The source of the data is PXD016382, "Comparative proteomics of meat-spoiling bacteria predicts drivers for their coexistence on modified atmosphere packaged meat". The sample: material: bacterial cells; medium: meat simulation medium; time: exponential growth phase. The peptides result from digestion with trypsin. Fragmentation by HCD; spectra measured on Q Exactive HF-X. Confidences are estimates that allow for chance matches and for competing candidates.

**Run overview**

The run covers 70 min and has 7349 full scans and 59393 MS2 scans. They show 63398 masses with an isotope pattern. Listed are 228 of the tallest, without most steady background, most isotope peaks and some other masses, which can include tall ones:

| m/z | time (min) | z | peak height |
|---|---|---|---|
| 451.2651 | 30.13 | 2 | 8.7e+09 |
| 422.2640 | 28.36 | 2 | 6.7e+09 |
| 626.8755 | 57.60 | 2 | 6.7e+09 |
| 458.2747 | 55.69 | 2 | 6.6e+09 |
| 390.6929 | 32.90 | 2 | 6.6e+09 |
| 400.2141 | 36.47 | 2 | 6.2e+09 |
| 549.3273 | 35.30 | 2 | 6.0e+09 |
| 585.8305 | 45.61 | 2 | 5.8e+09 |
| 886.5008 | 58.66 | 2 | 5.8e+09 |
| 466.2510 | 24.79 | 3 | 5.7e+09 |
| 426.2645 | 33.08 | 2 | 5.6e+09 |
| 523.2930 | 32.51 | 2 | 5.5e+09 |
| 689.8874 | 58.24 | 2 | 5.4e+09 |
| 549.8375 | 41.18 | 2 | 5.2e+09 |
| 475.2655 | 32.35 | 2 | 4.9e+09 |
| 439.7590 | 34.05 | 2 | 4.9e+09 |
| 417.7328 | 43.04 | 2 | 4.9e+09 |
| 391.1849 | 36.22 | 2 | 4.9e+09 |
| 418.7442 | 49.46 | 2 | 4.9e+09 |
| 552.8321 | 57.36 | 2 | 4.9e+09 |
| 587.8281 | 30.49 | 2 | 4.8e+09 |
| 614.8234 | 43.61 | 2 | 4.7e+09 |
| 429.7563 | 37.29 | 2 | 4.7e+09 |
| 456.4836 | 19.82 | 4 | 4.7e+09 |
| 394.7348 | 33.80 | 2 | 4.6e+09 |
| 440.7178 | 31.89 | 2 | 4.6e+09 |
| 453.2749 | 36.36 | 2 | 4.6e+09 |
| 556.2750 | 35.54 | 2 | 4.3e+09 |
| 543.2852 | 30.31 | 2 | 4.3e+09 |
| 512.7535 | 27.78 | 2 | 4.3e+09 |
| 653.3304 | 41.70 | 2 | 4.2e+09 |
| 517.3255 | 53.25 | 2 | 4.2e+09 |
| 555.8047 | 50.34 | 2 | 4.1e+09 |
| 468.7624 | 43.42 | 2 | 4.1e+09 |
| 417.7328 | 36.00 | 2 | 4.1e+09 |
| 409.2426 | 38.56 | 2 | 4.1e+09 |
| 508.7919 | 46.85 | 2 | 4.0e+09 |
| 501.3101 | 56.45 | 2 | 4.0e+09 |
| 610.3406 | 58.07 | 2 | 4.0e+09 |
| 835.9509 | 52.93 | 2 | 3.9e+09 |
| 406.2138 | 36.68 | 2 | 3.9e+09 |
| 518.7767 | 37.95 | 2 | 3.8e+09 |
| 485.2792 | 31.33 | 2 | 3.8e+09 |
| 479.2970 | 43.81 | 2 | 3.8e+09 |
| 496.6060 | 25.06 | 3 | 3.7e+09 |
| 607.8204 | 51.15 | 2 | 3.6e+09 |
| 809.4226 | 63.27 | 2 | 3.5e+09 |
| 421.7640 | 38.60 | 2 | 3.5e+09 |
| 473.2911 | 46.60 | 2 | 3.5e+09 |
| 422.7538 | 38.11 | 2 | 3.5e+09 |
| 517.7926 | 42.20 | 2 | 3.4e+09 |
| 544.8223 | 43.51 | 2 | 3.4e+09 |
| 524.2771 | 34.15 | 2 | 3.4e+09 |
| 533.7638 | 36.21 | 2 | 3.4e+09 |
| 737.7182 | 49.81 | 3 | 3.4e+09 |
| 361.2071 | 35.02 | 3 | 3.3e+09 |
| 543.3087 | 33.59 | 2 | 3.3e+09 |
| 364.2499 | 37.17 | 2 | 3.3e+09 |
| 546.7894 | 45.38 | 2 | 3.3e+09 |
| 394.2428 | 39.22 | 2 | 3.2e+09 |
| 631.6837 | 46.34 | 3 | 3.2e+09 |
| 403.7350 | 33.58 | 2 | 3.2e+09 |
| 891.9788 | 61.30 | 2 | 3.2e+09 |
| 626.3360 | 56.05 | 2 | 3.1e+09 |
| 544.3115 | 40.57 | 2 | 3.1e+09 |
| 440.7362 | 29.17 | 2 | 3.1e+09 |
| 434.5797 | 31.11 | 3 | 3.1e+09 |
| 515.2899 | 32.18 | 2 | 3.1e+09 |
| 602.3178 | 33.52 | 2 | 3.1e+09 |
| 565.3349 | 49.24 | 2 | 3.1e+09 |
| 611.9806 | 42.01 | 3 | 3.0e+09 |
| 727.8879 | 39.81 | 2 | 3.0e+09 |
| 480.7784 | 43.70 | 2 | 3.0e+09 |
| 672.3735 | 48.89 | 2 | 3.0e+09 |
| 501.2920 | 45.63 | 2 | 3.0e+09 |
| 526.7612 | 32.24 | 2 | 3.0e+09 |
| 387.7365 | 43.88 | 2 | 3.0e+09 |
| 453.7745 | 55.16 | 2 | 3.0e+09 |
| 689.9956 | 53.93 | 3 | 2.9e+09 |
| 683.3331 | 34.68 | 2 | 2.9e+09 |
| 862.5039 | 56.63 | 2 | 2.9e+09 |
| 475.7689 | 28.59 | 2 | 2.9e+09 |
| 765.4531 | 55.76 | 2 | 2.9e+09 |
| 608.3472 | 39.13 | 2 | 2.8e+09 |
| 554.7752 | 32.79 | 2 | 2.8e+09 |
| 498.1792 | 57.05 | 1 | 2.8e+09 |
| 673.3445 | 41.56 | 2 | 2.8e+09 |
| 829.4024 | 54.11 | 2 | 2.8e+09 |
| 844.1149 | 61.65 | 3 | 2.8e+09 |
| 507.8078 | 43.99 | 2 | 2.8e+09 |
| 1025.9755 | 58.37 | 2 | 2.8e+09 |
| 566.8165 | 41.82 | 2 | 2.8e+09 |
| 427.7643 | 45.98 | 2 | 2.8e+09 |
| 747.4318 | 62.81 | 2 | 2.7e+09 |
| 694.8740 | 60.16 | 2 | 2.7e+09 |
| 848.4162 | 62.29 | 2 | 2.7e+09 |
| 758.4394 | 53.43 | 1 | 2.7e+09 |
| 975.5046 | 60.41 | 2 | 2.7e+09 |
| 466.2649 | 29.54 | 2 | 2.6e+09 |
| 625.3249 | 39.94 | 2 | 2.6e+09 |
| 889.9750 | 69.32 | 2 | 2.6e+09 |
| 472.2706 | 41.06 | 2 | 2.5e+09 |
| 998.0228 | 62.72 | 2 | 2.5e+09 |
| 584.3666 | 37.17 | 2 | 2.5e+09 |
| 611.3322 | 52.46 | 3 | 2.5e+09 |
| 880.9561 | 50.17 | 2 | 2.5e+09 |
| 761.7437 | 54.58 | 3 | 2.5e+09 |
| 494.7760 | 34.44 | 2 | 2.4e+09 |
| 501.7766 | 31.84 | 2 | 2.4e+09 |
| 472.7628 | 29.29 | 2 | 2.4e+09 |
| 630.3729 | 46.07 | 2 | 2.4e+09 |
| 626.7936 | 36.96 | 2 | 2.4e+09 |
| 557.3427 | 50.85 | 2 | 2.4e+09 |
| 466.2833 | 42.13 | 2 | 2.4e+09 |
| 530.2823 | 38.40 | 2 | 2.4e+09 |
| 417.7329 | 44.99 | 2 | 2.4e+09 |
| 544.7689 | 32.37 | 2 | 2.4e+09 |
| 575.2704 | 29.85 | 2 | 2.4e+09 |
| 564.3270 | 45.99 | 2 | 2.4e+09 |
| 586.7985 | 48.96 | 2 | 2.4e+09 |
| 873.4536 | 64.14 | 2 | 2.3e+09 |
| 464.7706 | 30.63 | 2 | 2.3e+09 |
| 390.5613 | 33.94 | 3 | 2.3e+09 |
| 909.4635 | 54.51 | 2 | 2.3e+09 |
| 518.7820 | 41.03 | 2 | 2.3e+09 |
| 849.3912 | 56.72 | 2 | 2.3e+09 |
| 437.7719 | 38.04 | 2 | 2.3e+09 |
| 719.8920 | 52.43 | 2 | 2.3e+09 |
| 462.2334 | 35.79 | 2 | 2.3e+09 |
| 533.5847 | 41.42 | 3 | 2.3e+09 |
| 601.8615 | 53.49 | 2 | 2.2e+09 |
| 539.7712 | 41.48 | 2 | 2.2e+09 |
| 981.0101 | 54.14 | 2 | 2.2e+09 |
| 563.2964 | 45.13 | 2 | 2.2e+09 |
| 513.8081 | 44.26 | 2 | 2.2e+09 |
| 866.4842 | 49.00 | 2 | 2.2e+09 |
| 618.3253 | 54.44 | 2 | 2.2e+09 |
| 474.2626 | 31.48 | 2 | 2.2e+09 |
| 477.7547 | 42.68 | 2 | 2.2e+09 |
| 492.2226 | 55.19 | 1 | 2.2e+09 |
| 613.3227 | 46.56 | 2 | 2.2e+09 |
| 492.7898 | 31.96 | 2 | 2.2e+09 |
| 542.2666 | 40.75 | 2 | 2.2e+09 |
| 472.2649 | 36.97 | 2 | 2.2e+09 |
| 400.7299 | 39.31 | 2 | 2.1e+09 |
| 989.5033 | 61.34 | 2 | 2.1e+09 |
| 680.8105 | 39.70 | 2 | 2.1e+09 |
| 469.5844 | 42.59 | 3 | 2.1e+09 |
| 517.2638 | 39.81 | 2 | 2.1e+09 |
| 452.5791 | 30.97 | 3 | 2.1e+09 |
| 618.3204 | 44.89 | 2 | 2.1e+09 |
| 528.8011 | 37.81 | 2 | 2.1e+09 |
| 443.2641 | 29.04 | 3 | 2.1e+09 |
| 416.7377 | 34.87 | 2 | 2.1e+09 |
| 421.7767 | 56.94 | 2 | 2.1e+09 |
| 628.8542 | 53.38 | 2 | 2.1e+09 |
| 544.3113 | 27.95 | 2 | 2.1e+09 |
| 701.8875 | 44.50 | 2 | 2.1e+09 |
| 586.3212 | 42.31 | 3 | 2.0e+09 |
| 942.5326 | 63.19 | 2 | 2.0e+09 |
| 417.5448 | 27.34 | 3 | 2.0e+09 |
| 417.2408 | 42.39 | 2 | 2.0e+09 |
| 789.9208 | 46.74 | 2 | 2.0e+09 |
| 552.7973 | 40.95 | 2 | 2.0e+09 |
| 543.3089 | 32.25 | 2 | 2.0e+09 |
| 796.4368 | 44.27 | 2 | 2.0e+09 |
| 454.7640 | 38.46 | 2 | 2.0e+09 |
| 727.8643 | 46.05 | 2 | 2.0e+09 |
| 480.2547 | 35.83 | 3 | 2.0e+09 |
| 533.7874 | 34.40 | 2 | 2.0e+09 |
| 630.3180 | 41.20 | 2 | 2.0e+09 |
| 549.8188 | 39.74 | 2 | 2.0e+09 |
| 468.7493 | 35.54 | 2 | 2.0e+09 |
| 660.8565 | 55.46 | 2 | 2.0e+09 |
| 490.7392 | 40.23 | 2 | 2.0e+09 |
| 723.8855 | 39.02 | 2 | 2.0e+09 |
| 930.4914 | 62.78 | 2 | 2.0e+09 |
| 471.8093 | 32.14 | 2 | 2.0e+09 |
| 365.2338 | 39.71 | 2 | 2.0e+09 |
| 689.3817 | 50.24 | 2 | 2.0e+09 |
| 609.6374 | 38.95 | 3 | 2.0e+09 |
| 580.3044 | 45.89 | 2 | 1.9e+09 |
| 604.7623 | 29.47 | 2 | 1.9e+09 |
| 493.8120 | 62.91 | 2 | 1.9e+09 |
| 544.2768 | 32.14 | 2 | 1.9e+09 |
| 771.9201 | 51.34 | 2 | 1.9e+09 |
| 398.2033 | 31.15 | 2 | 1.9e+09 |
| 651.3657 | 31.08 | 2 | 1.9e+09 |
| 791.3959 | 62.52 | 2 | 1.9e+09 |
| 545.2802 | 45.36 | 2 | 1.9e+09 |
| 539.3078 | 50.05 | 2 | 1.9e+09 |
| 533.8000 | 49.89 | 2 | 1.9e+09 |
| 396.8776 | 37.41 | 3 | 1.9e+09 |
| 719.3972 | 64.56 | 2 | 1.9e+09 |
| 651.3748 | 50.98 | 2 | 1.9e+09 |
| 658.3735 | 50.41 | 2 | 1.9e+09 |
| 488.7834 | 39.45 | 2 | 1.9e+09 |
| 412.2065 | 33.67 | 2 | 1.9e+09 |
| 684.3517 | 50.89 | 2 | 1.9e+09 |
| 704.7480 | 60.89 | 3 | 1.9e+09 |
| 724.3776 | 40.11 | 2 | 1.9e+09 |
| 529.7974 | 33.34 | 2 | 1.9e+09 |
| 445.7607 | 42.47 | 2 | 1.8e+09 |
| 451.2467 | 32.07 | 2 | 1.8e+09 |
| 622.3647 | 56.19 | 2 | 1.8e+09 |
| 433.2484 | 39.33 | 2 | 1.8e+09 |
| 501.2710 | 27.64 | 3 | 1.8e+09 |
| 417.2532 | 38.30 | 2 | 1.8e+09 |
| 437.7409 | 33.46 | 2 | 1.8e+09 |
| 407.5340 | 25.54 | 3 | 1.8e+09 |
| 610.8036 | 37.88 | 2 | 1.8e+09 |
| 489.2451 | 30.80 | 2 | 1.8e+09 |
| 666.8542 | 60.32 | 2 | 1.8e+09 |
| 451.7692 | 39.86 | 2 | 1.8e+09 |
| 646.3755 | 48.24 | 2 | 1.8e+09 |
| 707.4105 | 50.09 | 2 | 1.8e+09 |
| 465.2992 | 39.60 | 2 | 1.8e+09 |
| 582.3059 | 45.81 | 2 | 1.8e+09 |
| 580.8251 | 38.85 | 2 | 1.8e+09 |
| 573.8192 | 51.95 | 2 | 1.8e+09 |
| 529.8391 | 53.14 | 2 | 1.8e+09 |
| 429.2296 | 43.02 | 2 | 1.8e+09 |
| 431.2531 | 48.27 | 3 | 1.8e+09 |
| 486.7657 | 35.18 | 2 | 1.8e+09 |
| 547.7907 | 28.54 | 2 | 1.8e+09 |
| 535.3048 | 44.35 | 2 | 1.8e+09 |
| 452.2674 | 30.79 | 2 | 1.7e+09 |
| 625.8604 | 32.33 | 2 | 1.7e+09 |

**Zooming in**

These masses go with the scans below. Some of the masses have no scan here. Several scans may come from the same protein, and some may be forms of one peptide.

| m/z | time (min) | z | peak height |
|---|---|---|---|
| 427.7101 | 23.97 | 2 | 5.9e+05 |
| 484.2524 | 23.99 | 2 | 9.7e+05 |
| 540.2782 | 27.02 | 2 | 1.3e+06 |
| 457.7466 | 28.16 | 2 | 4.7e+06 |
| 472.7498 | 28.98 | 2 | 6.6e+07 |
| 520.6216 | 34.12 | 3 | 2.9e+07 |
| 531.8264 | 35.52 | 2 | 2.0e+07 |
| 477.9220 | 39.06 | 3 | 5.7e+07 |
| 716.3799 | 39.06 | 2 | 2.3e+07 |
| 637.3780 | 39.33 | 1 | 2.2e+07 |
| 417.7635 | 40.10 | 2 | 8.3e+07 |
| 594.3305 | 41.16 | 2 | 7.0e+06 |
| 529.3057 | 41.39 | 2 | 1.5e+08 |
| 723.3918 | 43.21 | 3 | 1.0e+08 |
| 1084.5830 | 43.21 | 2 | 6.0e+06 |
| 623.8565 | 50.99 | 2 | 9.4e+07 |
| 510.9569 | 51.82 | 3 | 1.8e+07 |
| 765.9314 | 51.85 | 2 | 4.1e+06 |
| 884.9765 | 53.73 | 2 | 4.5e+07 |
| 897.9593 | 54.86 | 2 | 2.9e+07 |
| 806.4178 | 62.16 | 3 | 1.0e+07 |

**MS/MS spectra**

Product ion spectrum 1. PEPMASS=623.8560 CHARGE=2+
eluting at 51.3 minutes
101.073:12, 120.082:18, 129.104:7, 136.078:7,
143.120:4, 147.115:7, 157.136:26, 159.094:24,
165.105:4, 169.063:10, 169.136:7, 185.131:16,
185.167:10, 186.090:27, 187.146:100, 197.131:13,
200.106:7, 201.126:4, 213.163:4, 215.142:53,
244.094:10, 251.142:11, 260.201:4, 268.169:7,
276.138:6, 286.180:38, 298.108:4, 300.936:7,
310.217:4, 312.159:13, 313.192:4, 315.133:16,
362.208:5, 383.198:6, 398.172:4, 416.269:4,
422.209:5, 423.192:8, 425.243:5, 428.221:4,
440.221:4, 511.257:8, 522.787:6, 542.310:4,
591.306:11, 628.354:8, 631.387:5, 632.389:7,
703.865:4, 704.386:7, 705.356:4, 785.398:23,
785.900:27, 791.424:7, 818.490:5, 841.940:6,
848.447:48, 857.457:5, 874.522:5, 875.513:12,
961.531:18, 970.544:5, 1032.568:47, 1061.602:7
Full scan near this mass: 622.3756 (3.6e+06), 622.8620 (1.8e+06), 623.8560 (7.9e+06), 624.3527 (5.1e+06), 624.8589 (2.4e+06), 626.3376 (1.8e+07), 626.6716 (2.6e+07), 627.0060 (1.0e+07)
Peak labels: y1 +K 147.12; y2 +L 260.20; y5 +SDE 591.31; y6 +I 704.39; y7 +S 791.42; y8 +G 848.45; y9 +I 961.53; y10 +A 1032.57; b2 +TI 215.14; b3 +A 286.18; y1-H2O 129.10; b2-H2O 197.13; b3-H2O 268.17; a2 187.15; internal IA-CO 157.14; internal IA 185.13; internal SI 201.13
First choice: TIAIGSISDELK
Conf.: 99%
Source protein: Aminopeptidase YpdF (MP-, MA-, MS-, AP-, NP-specific) (C122C_1269, A0ABM9V026)

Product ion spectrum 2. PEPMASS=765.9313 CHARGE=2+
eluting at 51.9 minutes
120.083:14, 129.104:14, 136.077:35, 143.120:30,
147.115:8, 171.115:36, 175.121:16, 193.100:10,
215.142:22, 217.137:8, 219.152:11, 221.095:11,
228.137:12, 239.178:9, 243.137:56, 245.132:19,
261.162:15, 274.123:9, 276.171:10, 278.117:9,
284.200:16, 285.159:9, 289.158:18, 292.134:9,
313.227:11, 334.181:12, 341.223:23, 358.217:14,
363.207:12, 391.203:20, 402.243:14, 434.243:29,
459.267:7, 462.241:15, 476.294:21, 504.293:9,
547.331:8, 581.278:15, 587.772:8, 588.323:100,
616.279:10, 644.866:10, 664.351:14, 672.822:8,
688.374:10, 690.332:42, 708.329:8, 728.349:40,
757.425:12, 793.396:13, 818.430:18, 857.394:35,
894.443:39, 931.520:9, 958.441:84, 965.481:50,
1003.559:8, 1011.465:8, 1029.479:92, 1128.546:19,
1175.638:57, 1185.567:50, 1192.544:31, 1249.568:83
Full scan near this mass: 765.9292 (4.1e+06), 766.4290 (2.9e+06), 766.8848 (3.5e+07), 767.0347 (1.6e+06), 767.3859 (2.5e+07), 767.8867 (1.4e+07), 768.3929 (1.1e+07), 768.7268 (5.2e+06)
Peak labels: y1 +R 175.12; y6 690.33; y7 +K 818.43; y8 +I 931.52; y10 +PF 1175.64; y10²⁺ 588.32; y11²⁺ +I 644.87; b2 +EL 243.14; a2 215.14; precursor-NH3²⁺ 757.43; internal IPF 358.22; Imm-F 120.08
First choice: ELIPFIKPGMTER
Conf.: 99%
Source protein: Aminopeptidase YpdF (MP-, MA-, MS-, AP-, NP-specific) (C122C_1269, A0ABM9V026)
Further peaks fit a co-eluting peptide: GLIGYATEFM[Oxidation]SATR, 2+, precursor 766.88. Ions: b2 171.12; y2 276.17; b3 284.20; b4 341.22; y4 434.24; y5 581.28; y6 728.35; y7 857.39; y8 958.44; y9 1029.48; y10 1192.54; y11 1249.57

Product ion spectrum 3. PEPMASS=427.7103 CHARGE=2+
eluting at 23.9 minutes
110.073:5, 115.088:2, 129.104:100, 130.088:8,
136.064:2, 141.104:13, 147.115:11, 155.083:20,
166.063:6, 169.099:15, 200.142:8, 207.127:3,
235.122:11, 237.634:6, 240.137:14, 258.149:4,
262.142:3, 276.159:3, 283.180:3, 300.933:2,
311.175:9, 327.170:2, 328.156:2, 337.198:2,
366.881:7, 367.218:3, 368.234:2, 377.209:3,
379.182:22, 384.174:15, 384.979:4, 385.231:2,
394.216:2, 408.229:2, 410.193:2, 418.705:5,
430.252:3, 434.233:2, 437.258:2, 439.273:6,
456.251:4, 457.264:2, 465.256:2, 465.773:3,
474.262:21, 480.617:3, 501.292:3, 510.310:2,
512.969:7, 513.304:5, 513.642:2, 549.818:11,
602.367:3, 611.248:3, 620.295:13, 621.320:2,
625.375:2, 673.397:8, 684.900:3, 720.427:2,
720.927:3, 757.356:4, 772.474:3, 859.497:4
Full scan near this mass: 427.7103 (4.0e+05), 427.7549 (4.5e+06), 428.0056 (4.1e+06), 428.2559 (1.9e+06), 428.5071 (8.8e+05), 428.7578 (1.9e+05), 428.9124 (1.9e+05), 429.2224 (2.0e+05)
Peak labels: y1 +K 147.12; y2 +D 262.14; y4 +AT 434.23; y6 +GE 620.30; y7 +H 757.36; y7²⁺ 379.18; b2 +PH 235.12; y1-H2O 129.10; y1-NH3 130.09; a2 207.13; precursor-H2O²⁺ 418.71; Imm-H 110.07
First choice: PHGEATDK
Conf.: 98%
Source protein: Aminopeptidase YpdF (MP-, MA-, MS-, AP-, NP-specific) (C122C_1269, A0ABM9V026)

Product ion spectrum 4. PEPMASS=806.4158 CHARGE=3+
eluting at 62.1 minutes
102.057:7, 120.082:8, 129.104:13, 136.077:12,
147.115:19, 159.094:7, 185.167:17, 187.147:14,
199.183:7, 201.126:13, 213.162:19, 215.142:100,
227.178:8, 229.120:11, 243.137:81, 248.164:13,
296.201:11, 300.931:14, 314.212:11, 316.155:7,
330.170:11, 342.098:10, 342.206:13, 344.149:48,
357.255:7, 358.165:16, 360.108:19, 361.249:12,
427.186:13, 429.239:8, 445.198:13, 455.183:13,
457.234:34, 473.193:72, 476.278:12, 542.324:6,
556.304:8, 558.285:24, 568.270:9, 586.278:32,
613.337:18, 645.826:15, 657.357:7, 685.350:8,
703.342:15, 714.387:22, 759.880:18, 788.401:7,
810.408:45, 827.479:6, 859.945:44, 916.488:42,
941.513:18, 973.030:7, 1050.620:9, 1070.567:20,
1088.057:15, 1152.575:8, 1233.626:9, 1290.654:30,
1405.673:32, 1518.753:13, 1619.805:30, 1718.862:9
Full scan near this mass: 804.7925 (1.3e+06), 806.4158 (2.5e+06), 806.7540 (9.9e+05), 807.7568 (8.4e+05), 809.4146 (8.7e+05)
Peak labels: y1 +K 147.12; y2 +T 248.16; y3 +L 361.25; y4 +D 476.28; y5 +H 613.34; y6 +T 714.39; y7 +L 827.48; y8 +N 941.51; y9 +E 1070.57; y10 +Y 1233.63; y11 +G 1290.65; y11²⁺ 645.83; y12 +D 1405.67; y12²⁺ 703.34; y13 +L 1518.75; y13²⁺ 759.88; y14 +T 1619.81; y14²⁺ 810.41; y15²⁺ +V 859.95; y16²⁺ +I 916.49; y17²⁺ +I 973.03; y19²⁺ +DD 1088.06; y20²⁺ +E 1152.58; b2 +IE 243.14; b3 +D 358.17; b4 +D 473.19; b5 +I 586.28; y1-H2O 129.10; b4-H2O 455.18; b5-H2O 568.27; a2 215.14; a3 330.17; a4 445.20; a5 558.29; internal IV-CO 185.17; internal II-CO 199.18; internal VT 201.13; internal IV 213.16; internal II 227.18; internal DI 229.12; internal IVT-H2O 296.20; internal IVT 314.21; internal EDD-H2O 342.10; internal DII 342.21; internal DDI 344.15; internal EDD 360.11; internal VTLD 429.24; internal DDII 457.23; Imm-E 102.06; Imm-Y 136.08
First choice: IEDDIIVTLDGYENLTHDLTK
Conf.: 99%
Source protein: Aminopeptidase YpdF (MP-, MA-, MS-, AP-, NP-specific) (C122C_1269, A0ABM9V026)

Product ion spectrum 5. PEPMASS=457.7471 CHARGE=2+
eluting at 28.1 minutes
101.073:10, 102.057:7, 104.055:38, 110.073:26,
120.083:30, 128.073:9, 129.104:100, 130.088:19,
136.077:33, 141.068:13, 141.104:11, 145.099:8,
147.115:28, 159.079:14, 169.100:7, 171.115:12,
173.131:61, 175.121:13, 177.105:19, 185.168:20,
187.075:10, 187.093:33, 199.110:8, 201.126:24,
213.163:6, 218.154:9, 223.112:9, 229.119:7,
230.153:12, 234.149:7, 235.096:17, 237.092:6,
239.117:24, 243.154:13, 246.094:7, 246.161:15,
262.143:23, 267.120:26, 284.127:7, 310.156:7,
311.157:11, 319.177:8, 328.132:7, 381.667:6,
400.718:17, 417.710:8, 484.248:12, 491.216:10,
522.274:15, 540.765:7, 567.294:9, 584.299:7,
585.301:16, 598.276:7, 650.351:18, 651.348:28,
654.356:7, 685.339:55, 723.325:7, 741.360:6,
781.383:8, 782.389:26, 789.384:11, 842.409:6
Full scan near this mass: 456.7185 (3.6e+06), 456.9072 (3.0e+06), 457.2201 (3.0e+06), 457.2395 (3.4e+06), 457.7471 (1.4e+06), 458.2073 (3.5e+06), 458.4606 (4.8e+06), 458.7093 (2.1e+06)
Peak labels: y1 +R 175.12; y2 +A 246.16; y4 +FE 522.27; y5 +Y 685.34; b2 +TK 230.15; Imm-E 102.06; Imm-F 120.08; Imm-Y 136.08
First choice: TKYFEAR
Conf.: 65%
Source protein: Aminopeptidase YpdF (MP-, MA-, MS-, AP-, NP-specific) (C122C_1269, A0ABM9V026), if the peptide is right

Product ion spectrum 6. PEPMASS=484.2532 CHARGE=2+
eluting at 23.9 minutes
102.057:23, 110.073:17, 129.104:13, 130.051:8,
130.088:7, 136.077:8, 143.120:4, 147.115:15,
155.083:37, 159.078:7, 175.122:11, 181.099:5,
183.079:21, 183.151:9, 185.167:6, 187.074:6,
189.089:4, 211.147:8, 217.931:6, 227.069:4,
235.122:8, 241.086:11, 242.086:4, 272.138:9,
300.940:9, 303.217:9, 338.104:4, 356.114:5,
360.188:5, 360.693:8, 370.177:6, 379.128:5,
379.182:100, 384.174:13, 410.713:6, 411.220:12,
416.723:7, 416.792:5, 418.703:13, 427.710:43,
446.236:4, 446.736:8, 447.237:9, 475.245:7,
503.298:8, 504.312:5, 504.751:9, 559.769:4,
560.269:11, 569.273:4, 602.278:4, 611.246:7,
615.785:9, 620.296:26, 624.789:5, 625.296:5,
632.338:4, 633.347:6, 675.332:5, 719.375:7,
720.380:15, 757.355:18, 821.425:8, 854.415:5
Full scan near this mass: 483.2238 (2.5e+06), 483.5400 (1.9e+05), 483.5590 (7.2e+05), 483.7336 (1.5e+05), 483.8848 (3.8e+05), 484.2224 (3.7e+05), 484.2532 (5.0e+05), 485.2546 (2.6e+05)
Relative to scan 3, this peptide measures about 113.09 Da heavier. The two peak together, so the shorter may have broken off the longer in the ion source. Shared peaks include scan 3's y1, y6, y7 and y7²⁺.
Peak labels: y1 +K 147.12; y6 620.30; y7 +H 757.36; y7²⁺ 379.18; y8 +P 854.42; y8²⁺ 427.71; b2 +LP 211.15; y1-H2O 129.10; y1-NH3 130.09; y7-H2O²⁺ 370.18; y8-H2O²⁺ 418.70; a2 183.15; precursor-H2O²⁺ 475.25; internal GE-CO 159.08; internal GE 187.07; internal PH 235.12; Imm-E 102.06; Imm-H 110.07
First choice: LPHGEATDK
Conf.: 95%
Source protein: Aminopeptidase YpdF (MP-, MA-, MS-, AP-, NP-specific) (C122C_1269, A0ABM9V026)

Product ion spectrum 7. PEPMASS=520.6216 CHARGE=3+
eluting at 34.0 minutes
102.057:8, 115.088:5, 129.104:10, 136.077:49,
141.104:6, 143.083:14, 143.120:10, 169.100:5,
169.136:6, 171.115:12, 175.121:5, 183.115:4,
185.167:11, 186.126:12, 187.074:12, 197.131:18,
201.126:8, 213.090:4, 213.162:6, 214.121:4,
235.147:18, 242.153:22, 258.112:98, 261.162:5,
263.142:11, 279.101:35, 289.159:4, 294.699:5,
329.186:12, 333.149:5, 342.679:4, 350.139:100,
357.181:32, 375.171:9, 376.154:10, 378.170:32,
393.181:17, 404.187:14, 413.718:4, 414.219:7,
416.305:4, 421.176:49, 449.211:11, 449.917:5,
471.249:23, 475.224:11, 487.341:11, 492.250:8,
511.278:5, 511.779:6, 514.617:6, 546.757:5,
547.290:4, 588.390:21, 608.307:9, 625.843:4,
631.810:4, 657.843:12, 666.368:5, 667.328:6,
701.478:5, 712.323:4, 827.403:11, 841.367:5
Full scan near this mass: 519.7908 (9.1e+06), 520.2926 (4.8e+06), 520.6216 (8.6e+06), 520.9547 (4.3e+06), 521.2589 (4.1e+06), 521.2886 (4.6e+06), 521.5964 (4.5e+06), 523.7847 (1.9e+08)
Peak labels: y3 +LRK 416.31; y4 +A 487.34; y5 +T 588.39; y5²⁺ 294.70; y6 +L 701.48; y11²⁺ 666.37; y1-H2O 129.10; b6-H2O 712.32; b7-H2O 841.37; a1 102.06; a2 201.13; precursor-H2O³⁺ 514.62
First choice: EVKDEEELTALRK
Conf.: 90%
Source protein: Aminopeptidase YpdF (MP-, MA-, MS-, AP-, NP-specific) (C122C_1269, A0ABM9V026)

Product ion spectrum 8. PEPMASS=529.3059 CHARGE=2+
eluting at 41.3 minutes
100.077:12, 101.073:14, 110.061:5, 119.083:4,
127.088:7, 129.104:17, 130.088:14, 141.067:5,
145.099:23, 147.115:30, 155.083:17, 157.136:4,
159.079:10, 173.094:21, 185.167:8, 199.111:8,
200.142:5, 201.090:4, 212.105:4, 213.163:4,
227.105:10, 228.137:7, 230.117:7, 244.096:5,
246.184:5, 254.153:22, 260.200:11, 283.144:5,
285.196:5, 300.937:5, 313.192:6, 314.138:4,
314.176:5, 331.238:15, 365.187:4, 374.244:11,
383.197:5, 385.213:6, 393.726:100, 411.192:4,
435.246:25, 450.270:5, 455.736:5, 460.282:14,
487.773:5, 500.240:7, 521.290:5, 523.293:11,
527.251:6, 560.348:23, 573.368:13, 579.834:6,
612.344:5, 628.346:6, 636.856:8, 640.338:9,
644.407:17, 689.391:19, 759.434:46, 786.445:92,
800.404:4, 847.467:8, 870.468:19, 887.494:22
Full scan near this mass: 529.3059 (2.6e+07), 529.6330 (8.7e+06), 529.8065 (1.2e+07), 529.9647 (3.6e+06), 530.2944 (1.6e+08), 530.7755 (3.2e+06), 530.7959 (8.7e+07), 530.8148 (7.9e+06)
Peak labels: y1 +K 147.12; y2 +L 260.20; y3 +N 374.24; y5 +SV 560.35; y6 +E 689.39; y7 +P 786.45; y7²⁺ 393.73; y8²⁺ +L 450.27; b2 +AS 159.08; y1-H2O 129.10; y1-NH3 130.09; y7-NH3²⁺ 385.21; b2-H2O 141.07; b3-H2O 254.15; internal PE-CO 199.11; internal NL-CO 200.14; internal PE 227.11; internal NL 228.14; internal PES 314.14; internal PESVN 527.25; internal PESVNL 640.34
First choice: ASLPESVNLK
Conf.: 99%
Source protein: Aminopeptidase YpdF (MP-, MA-, MS-, AP-, NP-specific) (C122C_1269, A0ABM9V026)
Further peaks fit a co-eluting peptide: ATQDALEALK, 2+, precursor 530.29. Ions: b2 173.09; y3 331.24; y4 460.28; y5 573.37; y6 644.41; y7 759.43; y8 887.49

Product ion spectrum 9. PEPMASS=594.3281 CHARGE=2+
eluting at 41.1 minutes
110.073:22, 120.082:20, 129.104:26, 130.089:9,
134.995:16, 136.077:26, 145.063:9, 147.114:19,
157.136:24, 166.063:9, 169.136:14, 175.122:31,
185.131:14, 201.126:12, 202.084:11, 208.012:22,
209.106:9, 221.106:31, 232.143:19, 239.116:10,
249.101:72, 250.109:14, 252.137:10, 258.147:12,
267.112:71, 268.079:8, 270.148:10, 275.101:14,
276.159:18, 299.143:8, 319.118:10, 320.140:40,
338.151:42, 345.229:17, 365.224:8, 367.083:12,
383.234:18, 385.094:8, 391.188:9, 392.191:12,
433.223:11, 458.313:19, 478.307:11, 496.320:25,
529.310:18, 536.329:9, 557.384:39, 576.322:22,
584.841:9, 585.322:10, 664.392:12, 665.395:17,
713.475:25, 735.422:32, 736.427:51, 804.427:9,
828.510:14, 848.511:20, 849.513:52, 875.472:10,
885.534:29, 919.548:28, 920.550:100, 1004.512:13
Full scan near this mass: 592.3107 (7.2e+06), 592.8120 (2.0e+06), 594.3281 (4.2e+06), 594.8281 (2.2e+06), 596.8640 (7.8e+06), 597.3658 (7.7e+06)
Peak labels: y1 +R 175.12; y2 +G 232.14; y3 +I 345.23; y4 +I 458.31; y5 +V 557.38; y7 +GV 713.48; y8 +D 828.51; b2 +SG 145.06; b3 +G 202.08; precursor-H2O²⁺ 585.32
First choice: SGGTGDGVVIIGR
Conf.: 90%
Source protein: Aminopeptidase YpdF (MP-, MA-, MS-, AP-, NP-specific) (C122C_1269, A0ABM9V026)

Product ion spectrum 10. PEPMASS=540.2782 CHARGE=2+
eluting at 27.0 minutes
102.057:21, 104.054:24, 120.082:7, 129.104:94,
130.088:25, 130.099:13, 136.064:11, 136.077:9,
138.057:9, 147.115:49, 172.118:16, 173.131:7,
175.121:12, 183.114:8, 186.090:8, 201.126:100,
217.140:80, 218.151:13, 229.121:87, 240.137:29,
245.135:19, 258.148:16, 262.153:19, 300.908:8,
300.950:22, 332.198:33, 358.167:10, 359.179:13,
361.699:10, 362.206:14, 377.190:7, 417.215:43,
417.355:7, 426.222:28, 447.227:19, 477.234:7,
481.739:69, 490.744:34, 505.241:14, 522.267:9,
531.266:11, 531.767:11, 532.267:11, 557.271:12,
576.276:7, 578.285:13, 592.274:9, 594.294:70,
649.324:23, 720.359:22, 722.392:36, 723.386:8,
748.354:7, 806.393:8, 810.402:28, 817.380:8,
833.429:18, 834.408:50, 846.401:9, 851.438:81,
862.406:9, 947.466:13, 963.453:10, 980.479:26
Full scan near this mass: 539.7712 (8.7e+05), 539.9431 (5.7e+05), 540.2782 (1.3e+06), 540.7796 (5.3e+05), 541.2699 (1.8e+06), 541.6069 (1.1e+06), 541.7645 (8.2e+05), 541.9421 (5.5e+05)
Peak labels: y1 +K 147.12; y6 722.39; y6²⁺ 361.70; y7 +E 851.44; y7²⁺ 426.22; b2 +LD 229.12; b3 +E 358.17; y1-H2O 129.10; y1-NH3 130.09; y7-H2O 833.43; y7-NH3 834.41; y7-H2O²⁺ 417.22; a2 201.13; precursor-NH3²⁺ 531.77; Imm-E 102.06; Imm-F 120.08; precursor-NH3²⁺ iso1 532.27
First choice: LDENIFNSK
Conf.: 40%
Source protein: Helicase (CKN69_10660, A0A7Z8G4S8, Carnobacterium divergens), if the peptide is right
Further peaks fit a co-eluting peptide: MLNAATDSQK, 2+, precursor 539.77. Ions: b2 245.14; b3 359.18; y3 362.21; y4 477.23; y5 578.29; y6 649.32; y7 720.36

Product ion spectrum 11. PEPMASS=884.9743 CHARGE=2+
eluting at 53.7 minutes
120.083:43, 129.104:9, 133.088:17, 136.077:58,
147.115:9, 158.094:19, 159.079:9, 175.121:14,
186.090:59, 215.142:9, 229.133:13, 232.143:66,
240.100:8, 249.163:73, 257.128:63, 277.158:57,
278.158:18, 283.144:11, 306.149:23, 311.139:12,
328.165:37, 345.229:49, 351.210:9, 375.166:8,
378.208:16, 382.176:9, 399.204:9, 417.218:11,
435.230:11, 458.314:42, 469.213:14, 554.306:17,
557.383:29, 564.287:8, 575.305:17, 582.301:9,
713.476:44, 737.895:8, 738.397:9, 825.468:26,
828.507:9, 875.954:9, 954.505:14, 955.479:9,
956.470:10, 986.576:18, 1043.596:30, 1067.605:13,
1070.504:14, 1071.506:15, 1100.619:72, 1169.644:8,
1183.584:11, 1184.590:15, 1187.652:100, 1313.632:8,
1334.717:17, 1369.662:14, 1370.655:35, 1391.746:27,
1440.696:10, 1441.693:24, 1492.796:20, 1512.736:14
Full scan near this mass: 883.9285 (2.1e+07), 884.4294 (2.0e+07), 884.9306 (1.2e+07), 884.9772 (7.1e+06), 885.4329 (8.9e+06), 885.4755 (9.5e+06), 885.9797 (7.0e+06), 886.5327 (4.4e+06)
Against scan 9, the neutral mass is about 581.29 Da heavier. Recurring here: scan 9's y1, y2, y3, y4, y5, y7 and y8.
Peak labels: y1 +R 175.12; y2 +G 232.14; y3 +I 345.23; y4 +I 458.31; y5 +V 557.38; y7 +GV 713.48; y8 +D 828.51; y10 +TG 986.58; y11 +G 1043.60; y12 +G 1100.62; y13 +S 1187.65; y14 +F 1334.72; y15 +G 1391.75; y16 +T 1492.80; b2 +YL 277.16; b3 +T 378.21; b4 +G 435.23; b5 +F 582.30; y1-NH3 158.09; y13-H2O 1169.64; y16-H2O²⁺ 737.90; b4-H2O 417.22; b5-H2O 564.29; a2 249.16; a5 554.31; internal TG 159.08; internal LT 215.14; internal TGF 306.15; Imm-F 120.08; Imm-Y 136.08; y16-H2O²⁺ iso1 738.40
First choice: YLTGFSGGTGDGVVIIGR
Conf.: 99%
Source protein: Aminopeptidase YpdF (MP-, MA-, MS-, AP-, NP-specific) (C122C_1269, A0ABM9V026)

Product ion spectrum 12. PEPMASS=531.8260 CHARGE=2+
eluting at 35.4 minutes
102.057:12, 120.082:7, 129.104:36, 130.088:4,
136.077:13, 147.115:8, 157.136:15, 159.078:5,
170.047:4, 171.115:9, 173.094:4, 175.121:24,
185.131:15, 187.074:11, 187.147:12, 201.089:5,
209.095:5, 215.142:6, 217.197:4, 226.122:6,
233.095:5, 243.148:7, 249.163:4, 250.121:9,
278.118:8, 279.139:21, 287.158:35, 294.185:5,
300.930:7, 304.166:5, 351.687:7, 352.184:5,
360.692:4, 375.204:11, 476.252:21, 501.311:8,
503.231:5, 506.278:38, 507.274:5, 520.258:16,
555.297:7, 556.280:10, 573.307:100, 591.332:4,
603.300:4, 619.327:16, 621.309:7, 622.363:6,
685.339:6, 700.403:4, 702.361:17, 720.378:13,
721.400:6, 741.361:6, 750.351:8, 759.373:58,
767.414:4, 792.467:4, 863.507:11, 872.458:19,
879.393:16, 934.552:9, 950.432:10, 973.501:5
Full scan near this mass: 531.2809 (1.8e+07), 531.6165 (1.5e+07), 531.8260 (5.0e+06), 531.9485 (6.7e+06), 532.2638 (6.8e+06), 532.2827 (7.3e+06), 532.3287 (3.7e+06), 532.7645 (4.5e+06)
Peak labels: y1 +K 147.12; y2 +F 294.19; y6 622.36; y8 +AV 792.47; y9 +A 863.51; y10 +A 934.55; y1-H2O 129.10; y1-NH3 130.09; Imm-F 120.08
First choice: KAAAVSVAAFK
Conf.: 90%
Source protein: Aminopeptidase YpdF (MP-, MA-, MS-, AP-, NP-specific) (C122C_1269, A0ABM9V026)
Further peaks fit a co-eluting peptide: LAEEDPSFR, 2+, precursor 532.26. Ions: y1 175.12; b2 185.13; y4 506.28; y5 621.31; y6 750.35; y7 879.39; y8 950.43

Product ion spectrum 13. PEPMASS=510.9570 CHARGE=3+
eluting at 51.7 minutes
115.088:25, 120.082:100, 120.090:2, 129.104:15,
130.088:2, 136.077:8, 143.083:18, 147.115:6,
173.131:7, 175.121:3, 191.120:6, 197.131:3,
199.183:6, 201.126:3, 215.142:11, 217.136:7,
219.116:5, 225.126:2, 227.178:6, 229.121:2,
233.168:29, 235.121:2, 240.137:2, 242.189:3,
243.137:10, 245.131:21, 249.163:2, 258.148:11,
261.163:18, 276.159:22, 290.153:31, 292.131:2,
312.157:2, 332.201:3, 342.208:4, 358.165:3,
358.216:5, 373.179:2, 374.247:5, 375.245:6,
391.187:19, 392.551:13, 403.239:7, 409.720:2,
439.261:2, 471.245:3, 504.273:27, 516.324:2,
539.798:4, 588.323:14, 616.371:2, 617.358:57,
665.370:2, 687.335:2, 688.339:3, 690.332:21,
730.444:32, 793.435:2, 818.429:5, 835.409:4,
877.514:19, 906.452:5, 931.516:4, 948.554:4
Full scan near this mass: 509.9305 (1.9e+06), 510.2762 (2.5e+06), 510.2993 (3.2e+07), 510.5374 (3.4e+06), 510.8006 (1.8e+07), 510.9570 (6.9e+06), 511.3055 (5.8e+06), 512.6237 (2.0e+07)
Same neutral mass as scan 2, at another charge and at about the same time. The peaks in common include that scan's b2, y1, y6, y7, y8 and y10²⁺.
Peak labels: y1 +R 175.12; y6 690.33; y7 +K 818.43; y7²⁺ 409.72; y8 +I 931.52; y9²⁺ +F 539.80; y10²⁺ +P 588.32; y10³⁺ 392.55; b2 +EL 243.14; b2-H2O 225.13; a2 215.14; internal IPF 358.22; Imm-F 120.08
First choice: ELIPFIKPGMTER
Conf.: 99%
Source protein: Aminopeptidase YpdF (MP-, MA-, MS-, AP-, NP-specific) (C122C_1269, A0ABM9V026)
Further peaks fit a co-eluting peptide: AAFLIIDEK, 2+, precursor 510.30. Ions: b2 143.08; y1 147.12; y2 276.16; b3 290.15; y3 391.19; b4 403.24; y4 504.27; b5 516.32; y5 617.36; y6 730.44; y7 877.51; y8 948.55

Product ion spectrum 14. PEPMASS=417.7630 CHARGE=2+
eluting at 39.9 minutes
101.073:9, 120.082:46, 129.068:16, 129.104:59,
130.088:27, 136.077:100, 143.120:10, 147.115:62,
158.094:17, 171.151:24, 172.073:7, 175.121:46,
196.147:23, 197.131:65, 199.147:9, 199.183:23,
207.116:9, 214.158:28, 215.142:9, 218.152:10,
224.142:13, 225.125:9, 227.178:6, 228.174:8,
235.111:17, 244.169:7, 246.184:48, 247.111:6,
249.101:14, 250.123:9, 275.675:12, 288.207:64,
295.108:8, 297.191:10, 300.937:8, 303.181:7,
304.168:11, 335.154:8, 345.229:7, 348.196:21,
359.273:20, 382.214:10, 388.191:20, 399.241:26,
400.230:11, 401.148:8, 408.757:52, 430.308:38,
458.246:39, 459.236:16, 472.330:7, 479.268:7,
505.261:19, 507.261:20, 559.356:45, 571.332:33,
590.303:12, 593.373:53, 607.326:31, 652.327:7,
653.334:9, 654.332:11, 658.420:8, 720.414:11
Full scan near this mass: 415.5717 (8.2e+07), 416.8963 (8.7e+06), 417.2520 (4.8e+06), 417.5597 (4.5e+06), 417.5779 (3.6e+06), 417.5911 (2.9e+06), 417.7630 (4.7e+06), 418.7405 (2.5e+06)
Peak labels: y1 +K 147.12; y2 +V 246.18; y3 +I 359.27; y4 +A 430.31; y5 +Y 593.37; y5²⁺ 297.19; y1-H2O 129.10; y1-NH3 130.09; y2-H2O 228.17; b2-H2O 224.14; b2-NH3 225.13; b3-NH3 388.19; b4-H2O 458.25; b5-H2O 571.33; a1 101.07; a2 214.16; precursor-H2O²⁺ 408.76; internal IYA 348.20; Imm-Y 136.08
First choice: QIYAIVK
Conf.: 80%
Source protein: Aminopeptidase YpdF (MP-, MA-, MS-, AP-, NP-specific) (C122C_1269, A0ABM9V026), if the peptide is right

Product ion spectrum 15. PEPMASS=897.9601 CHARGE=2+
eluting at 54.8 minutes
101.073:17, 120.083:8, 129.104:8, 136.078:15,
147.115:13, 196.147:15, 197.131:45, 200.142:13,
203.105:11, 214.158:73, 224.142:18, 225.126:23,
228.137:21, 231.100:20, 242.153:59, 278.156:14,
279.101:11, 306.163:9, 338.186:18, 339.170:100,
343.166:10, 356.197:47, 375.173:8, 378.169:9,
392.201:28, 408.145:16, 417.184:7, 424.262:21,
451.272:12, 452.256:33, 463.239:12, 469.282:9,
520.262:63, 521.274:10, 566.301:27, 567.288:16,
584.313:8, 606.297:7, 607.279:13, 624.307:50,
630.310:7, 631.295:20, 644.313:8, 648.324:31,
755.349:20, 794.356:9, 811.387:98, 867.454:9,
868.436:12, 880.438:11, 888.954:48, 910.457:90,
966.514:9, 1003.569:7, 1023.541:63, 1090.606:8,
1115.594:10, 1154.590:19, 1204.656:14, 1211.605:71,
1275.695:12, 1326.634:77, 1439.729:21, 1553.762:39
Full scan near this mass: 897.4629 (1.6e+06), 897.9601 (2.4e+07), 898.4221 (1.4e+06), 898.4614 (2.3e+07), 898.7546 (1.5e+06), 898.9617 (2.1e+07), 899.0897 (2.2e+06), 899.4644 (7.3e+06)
Peak labels: y1 +K 147.12; y2 +M 278.16; y3 +N 392.20; y4 +A 463.24; y5 +G 520.26; y6 +Q 648.32; y7 +Y 811.39; y8 +V 910.46; y9 +I 1023.54; y10 +M 1154.59; y11 +G 1211.61; y12 +D 1326.63; y13 +L 1439.73; y14 +N 1553.76; b2 +QL 242.15; b3 +N 356.20; b4 +L 469.28; b5 +D 584.31; y1-H2O 129.10; y3-NH3 375.17; y6-NH3 631.30; y7-NH3 794.36; b2-H2O 224.14; b2-NH3 225.13; b3-H2O 338.19; b3-NH3 339.17; b4-H2O 451.27; b4-NH3 452.26; b5-H2O 566.30; b5-NH3 567.29; b6-NH3 624.31; b7-NH3 755.35; b8-H2O 867.45; b8-NH3 868.44; b9-H2O 966.51; a1 101.07; a2 214.16; precursor-H2O²⁺ 888.95; internal LN-CO 200.14; internal LN 228.14; internal NLD 343.17; internal LDGM 417.18; Imm-Y 136.08
First choice: QLNLDGMIVYQGANMK
Conf.: 99%
Source protein: Aminopeptidase YpdF (MP-, MA-, MS-, AP-, NP-specific) (C122C_1269, A0ABM9V026)
Further peaks fit a co-eluting peptide: YDELANSTEILETGIK, 2+, precursor 898.46. Ions: b2 279.10; b3 408.15; y10 1090.61; y11 1204.66; y12 1275.70

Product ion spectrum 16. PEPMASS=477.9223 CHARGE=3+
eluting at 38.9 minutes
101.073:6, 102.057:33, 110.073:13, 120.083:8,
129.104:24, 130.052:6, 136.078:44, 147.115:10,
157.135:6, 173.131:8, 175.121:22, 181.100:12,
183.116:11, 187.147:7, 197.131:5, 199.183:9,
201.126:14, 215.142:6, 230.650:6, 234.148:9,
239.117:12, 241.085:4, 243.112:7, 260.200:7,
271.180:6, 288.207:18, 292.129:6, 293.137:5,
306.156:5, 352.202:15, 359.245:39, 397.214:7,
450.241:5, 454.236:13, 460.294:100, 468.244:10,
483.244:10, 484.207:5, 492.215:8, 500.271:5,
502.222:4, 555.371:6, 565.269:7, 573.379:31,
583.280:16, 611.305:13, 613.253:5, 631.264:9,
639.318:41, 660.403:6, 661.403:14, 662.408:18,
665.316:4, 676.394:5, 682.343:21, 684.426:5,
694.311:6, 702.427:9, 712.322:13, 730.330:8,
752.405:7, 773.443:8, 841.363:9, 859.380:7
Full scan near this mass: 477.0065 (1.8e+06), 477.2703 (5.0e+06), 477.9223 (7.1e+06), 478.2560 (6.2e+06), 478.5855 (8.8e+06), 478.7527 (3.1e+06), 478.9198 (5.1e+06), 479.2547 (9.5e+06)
Relative to scan 7, this peptide measures about 128.10 Da lighter. Shifted by that mass, divided by the ion's charge: scan 7's y3 to 288.21 (y2 here), y4 to 359.25 (y3 here), y5 to 460.29 (y4 here), y5²⁺ to 230.65 (y4²⁺ here), y6 to 573.38 (y5 here).
Peak labels: y1 +R 175.12; y2 +L 288.21; y3 +A 359.25; y4 +T 460.29; y4²⁺ 230.65; y5 +L 573.38; y6 +E 702.43; b6 730.33; b7 +E 859.38; y2-NH3 271.18; y5-H2O 555.37; b4-H2O 454.24; b5-H2O 583.28; b6-H2O 712.32; b7-H2O 841.36; a1 102.06; a2 201.13; internal LT-CO 187.15; internal LT-H2O 197.13; internal LT 215.14; internal KDEE 502.22
First choice: EVKDEEELTALR
Conf.: 99%
Source protein: Aminopeptidase YpdF (MP-, MA-, MS-, AP-, NP-specific) (C122C_1269, A0ABM9V026)
Further peaks fit a co-eluting peptide: THLMQAIGNAYSK, 3+, precursor 478.59. Ions: y1 147.12; y2 234.15; b2 239.12; b3 352.20; y3 397.21; b4 483.24; b5 611.31; y6 639.32; b6 682.34; y7 752.41

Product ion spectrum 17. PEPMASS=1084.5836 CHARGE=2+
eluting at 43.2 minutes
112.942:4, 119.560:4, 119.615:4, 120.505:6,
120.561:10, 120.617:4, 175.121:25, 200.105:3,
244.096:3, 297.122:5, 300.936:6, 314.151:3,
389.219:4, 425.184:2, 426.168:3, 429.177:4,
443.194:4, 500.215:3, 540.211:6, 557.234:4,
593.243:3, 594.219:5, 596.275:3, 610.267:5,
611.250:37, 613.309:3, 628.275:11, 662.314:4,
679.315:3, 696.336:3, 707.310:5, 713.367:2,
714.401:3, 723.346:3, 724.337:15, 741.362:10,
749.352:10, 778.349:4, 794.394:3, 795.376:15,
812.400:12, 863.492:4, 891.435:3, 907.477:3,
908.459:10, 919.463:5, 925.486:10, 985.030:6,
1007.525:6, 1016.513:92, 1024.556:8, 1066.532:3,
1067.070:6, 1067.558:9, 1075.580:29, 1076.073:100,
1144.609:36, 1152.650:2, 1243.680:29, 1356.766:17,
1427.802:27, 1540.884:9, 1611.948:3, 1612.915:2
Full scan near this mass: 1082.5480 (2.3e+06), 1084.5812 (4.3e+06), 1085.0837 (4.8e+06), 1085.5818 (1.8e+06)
Peak labels: y1 +R 175.12; y3 +VD 389.22; y6 +GSE 662.31; y7 +S 749.35; y9 +GI 919.46; y10 +P 1016.51; y11 +K 1144.61; y12 +V 1243.68; y13 +I 1356.77; y14 +A 1427.80; y14²⁺ 714.40; y15 +I 1540.88; y17²⁺ +NA 863.49; y19²⁺ +NE 985.03; b2 +QA 200.11; b3 +N 314.15; b4 +E 443.19; b5 +N 557.23; b6 +A 628.28; b7 +I 741.36; b8 +A 812.40; b9 +I 925.49; b10 +V 1024.56; b11 +K 1152.65; b3-NH3 297.12; b4-H2O 425.18; b4-NH3 426.17; b5-NH3 540.21; b6-H2O 610.27; b6-NH3 611.25; b7-H2O 723.35; b7-NH3 724.34; b8-H2O 794.39; b8-NH3 795.38; b9-H2O 907.48; b9-NH3 908.46; b10-NH3 1007.53; a7 713.37; precursor-H2O²⁺ 1075.58; precursor-NH3²⁺ 1076.07; internal NE 244.10; internal ANEN 429.18
First choice: QANENAIAIVKPGISGSEVDR
Conf.: 99%
Source protein: Aminopeptidase YpdF (MP-, MA-, MS-, AP-, NP-specific) (C122C_1269, A0ABM9V026)

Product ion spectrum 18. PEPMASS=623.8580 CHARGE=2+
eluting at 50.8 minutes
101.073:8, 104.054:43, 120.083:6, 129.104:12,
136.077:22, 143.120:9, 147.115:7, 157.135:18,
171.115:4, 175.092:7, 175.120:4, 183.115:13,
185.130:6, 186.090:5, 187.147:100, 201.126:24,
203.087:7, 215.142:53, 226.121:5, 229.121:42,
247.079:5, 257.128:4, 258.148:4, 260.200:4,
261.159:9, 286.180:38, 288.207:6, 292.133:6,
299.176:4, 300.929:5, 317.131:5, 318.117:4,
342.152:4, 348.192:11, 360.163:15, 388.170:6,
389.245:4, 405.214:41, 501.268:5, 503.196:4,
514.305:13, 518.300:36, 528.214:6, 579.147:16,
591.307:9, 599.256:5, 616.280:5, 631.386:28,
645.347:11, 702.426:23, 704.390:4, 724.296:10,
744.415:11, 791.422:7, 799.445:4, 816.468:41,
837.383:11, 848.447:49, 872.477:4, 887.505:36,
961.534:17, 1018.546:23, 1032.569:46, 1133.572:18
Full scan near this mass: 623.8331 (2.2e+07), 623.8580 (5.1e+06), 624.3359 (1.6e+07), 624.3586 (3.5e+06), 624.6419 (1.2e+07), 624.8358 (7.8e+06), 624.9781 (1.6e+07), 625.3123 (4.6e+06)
Same precursor as scan 1 and at about the same time. The peaks in common include that scan's y1, y2, y5, y6, y7, y8, y9 and y10.
Peak labels: y1 +K 147.12; y2 +L 260.20; y3 +E 389.25; y5 +SD 591.31; y6 +I 704.39; y7 +S 791.42; y8 +G 848.45; y9 +I 961.53; y10 +A 1032.57; b2 +TI 215.14; b3 +A 286.18; y1-H2O 129.10; a2 187.15; internal IGS 258.15
First choice: TIAIGSISDELK
Conf.: 99%
Source protein: Aminopeptidase YpdF (MP-, MA-, MS-, AP-, NP-specific) (C122C_1269, A0ABM9V026)
Further peaks fit a co-eluting peptide: LDMANALLGSNK, 2+, precursor 623.84. Ions: b2 229.12; y2 261.16; y3 348.19; b3 360.16; y4 405.21; y5 518.30; b6 616.28; y6 631.39; y7 702.43; y8 816.47; y9 887.51; y10 1018.55; y11 1133.57

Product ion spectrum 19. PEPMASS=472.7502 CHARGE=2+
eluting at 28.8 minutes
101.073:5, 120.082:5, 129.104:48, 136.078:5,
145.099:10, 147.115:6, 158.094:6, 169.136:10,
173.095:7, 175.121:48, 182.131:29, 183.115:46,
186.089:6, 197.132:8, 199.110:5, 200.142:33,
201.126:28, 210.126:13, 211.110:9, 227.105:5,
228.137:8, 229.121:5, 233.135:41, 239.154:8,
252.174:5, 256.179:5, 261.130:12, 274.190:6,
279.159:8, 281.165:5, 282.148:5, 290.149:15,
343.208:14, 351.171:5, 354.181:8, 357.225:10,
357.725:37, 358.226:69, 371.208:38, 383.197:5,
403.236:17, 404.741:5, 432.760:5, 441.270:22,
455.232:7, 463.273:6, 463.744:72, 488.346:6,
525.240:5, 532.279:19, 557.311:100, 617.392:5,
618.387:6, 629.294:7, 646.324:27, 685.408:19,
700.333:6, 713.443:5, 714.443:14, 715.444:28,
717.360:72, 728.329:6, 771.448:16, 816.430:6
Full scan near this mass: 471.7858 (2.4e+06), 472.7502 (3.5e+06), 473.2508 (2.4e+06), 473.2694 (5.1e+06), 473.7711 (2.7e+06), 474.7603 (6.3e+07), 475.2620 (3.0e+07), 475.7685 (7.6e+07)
Peak labels: y1 +R 175.12; y2 +D 290.15; y3 +L 403.24; y4 +E 532.28; y5 +N 646.32; y6 +A 717.36; y7 +V 816.43; b2 +QV 228.14; y1-NH3 158.09; y5-NH3 629.29; y6-NH3 700.33; b2-H2O 210.13; b2-NH3 211.11; b3-H2O 281.17; b3-NH3 282.15; b5-NH3 525.24; a1 101.07; a2 200.14; precursor-H2O²⁺ 463.74
First choice: QVANELDR
Conf.: 99%
Source protein: Aminopeptidase YpdF (MP-, MA-, MS-, AP-, NP-specific) (C122C_1269, A0ABM9V026)

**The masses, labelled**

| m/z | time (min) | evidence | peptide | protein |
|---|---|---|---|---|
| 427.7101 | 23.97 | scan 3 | PHGEATDK | Aminopeptidase YpdF (MP-, MA-, MS-, AP-, NP-specific) (A0ABM9V026) |
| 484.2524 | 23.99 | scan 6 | LPHGEATDK | Aminopeptidase YpdF (MP-, MA-, MS-, AP-, NP-specific) (A0ABM9V026) |
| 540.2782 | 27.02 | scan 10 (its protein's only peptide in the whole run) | LDENIFNSK (only a guess) | Helicase (A0A7Z8G4S8), if the peptide is right (rests on one peptide) |
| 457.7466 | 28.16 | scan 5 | TKYFEAR (uncertain) | Aminopeptidase YpdF (MP-, MA-, MS-, AP-, NP-specific) (A0ABM9V026), if the peptide is right |
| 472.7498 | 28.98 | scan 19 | QVANELDR | Aminopeptidase YpdF (MP-, MA-, MS-, AP-, NP-specific) (A0ABM9V026) |
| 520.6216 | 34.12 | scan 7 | EVKDEEELTALRK | Aminopeptidase YpdF (MP-, MA-, MS-, AP-, NP-specific) (A0ABM9V026) |
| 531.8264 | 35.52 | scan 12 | KAAAVSVAAFK | Aminopeptidase YpdF (MP-, MA-, MS-, AP-, NP-specific) (A0ABM9V026) |
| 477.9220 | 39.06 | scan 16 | EVKDEEELTALR | Aminopeptidase YpdF (MP-, MA-, MS-, AP-, NP-specific) (A0ABM9V026) |
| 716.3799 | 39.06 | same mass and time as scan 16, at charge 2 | EVKDEEELTALR | Aminopeptidase YpdF (MP-, MA-, MS-, AP-, NP-specific) (A0ABM9V026) |
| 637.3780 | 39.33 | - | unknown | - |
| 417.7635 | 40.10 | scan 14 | QIYAIVK (uncertain) | Aminopeptidase YpdF (MP-, MA-, MS-, AP-, NP-specific) (A0ABM9V026), if the peptide is right |
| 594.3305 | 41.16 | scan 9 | SGGTGDGVVIIGR | Aminopeptidase YpdF (MP-, MA-, MS-, AP-, NP-specific) (A0ABM9V026) |
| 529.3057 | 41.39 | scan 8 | ASLPESVNLK | Aminopeptidase YpdF (MP-, MA-, MS-, AP-, NP-specific) (A0ABM9V026) |
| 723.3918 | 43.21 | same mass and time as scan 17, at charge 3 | QANENAIAIVKPGISGSEVDR | Aminopeptidase YpdF (MP-, MA-, MS-, AP-, NP-specific) (A0ABM9V026) |
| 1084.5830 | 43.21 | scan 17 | QANENAIAIVKPGISGSEVDR | Aminopeptidase YpdF (MP-, MA-, MS-, AP-, NP-specific) (A0ABM9V026) |
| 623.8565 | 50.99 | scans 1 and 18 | TIAIGSISDELK | Aminopeptidase YpdF (MP-, MA-, MS-, AP-, NP-specific) (A0ABM9V026) |
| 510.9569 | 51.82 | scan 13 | ELIPFIKPGMTER | Aminopeptidase YpdF (MP-, MA-, MS-, AP-, NP-specific) (A0ABM9V026) |
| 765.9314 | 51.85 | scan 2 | ELIPFIKPGMTER | Aminopeptidase YpdF (MP-, MA-, MS-, AP-, NP-specific) (A0ABM9V026) |
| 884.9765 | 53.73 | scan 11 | YLTGFSGGTGDGVVIIGR | Aminopeptidase YpdF (MP-, MA-, MS-, AP-, NP-specific) (A0ABM9V026) |
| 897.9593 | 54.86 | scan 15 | QLNLDGMIVYQGANMK | Aminopeptidase YpdF (MP-, MA-, MS-, AP-, NP-specific) (A0ABM9V026) |
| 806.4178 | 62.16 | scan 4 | IEDDIIVTLDGYENLTHDLTK | Aminopeptidase YpdF (MP-, MA-, MS-, AP-, NP-specific) (A0ABM9V026) |

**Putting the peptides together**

- Scans 1, 2, 3, 4, 6, 7, 8, 9, 11, 12, 13, 15, 16, 17, 18 and 19: 14 peptides of Aminopeptidase YpdF (MP-, MA-, MS-, AP-, NP-specific) (C122C_1269, A0ABM9V026). These scans cover residues 18-51, 68-77, 134-177, 201-209, 235-246, 254-274 and 337-357 of its 364 residues. Scans 5 and 14 may belong here too.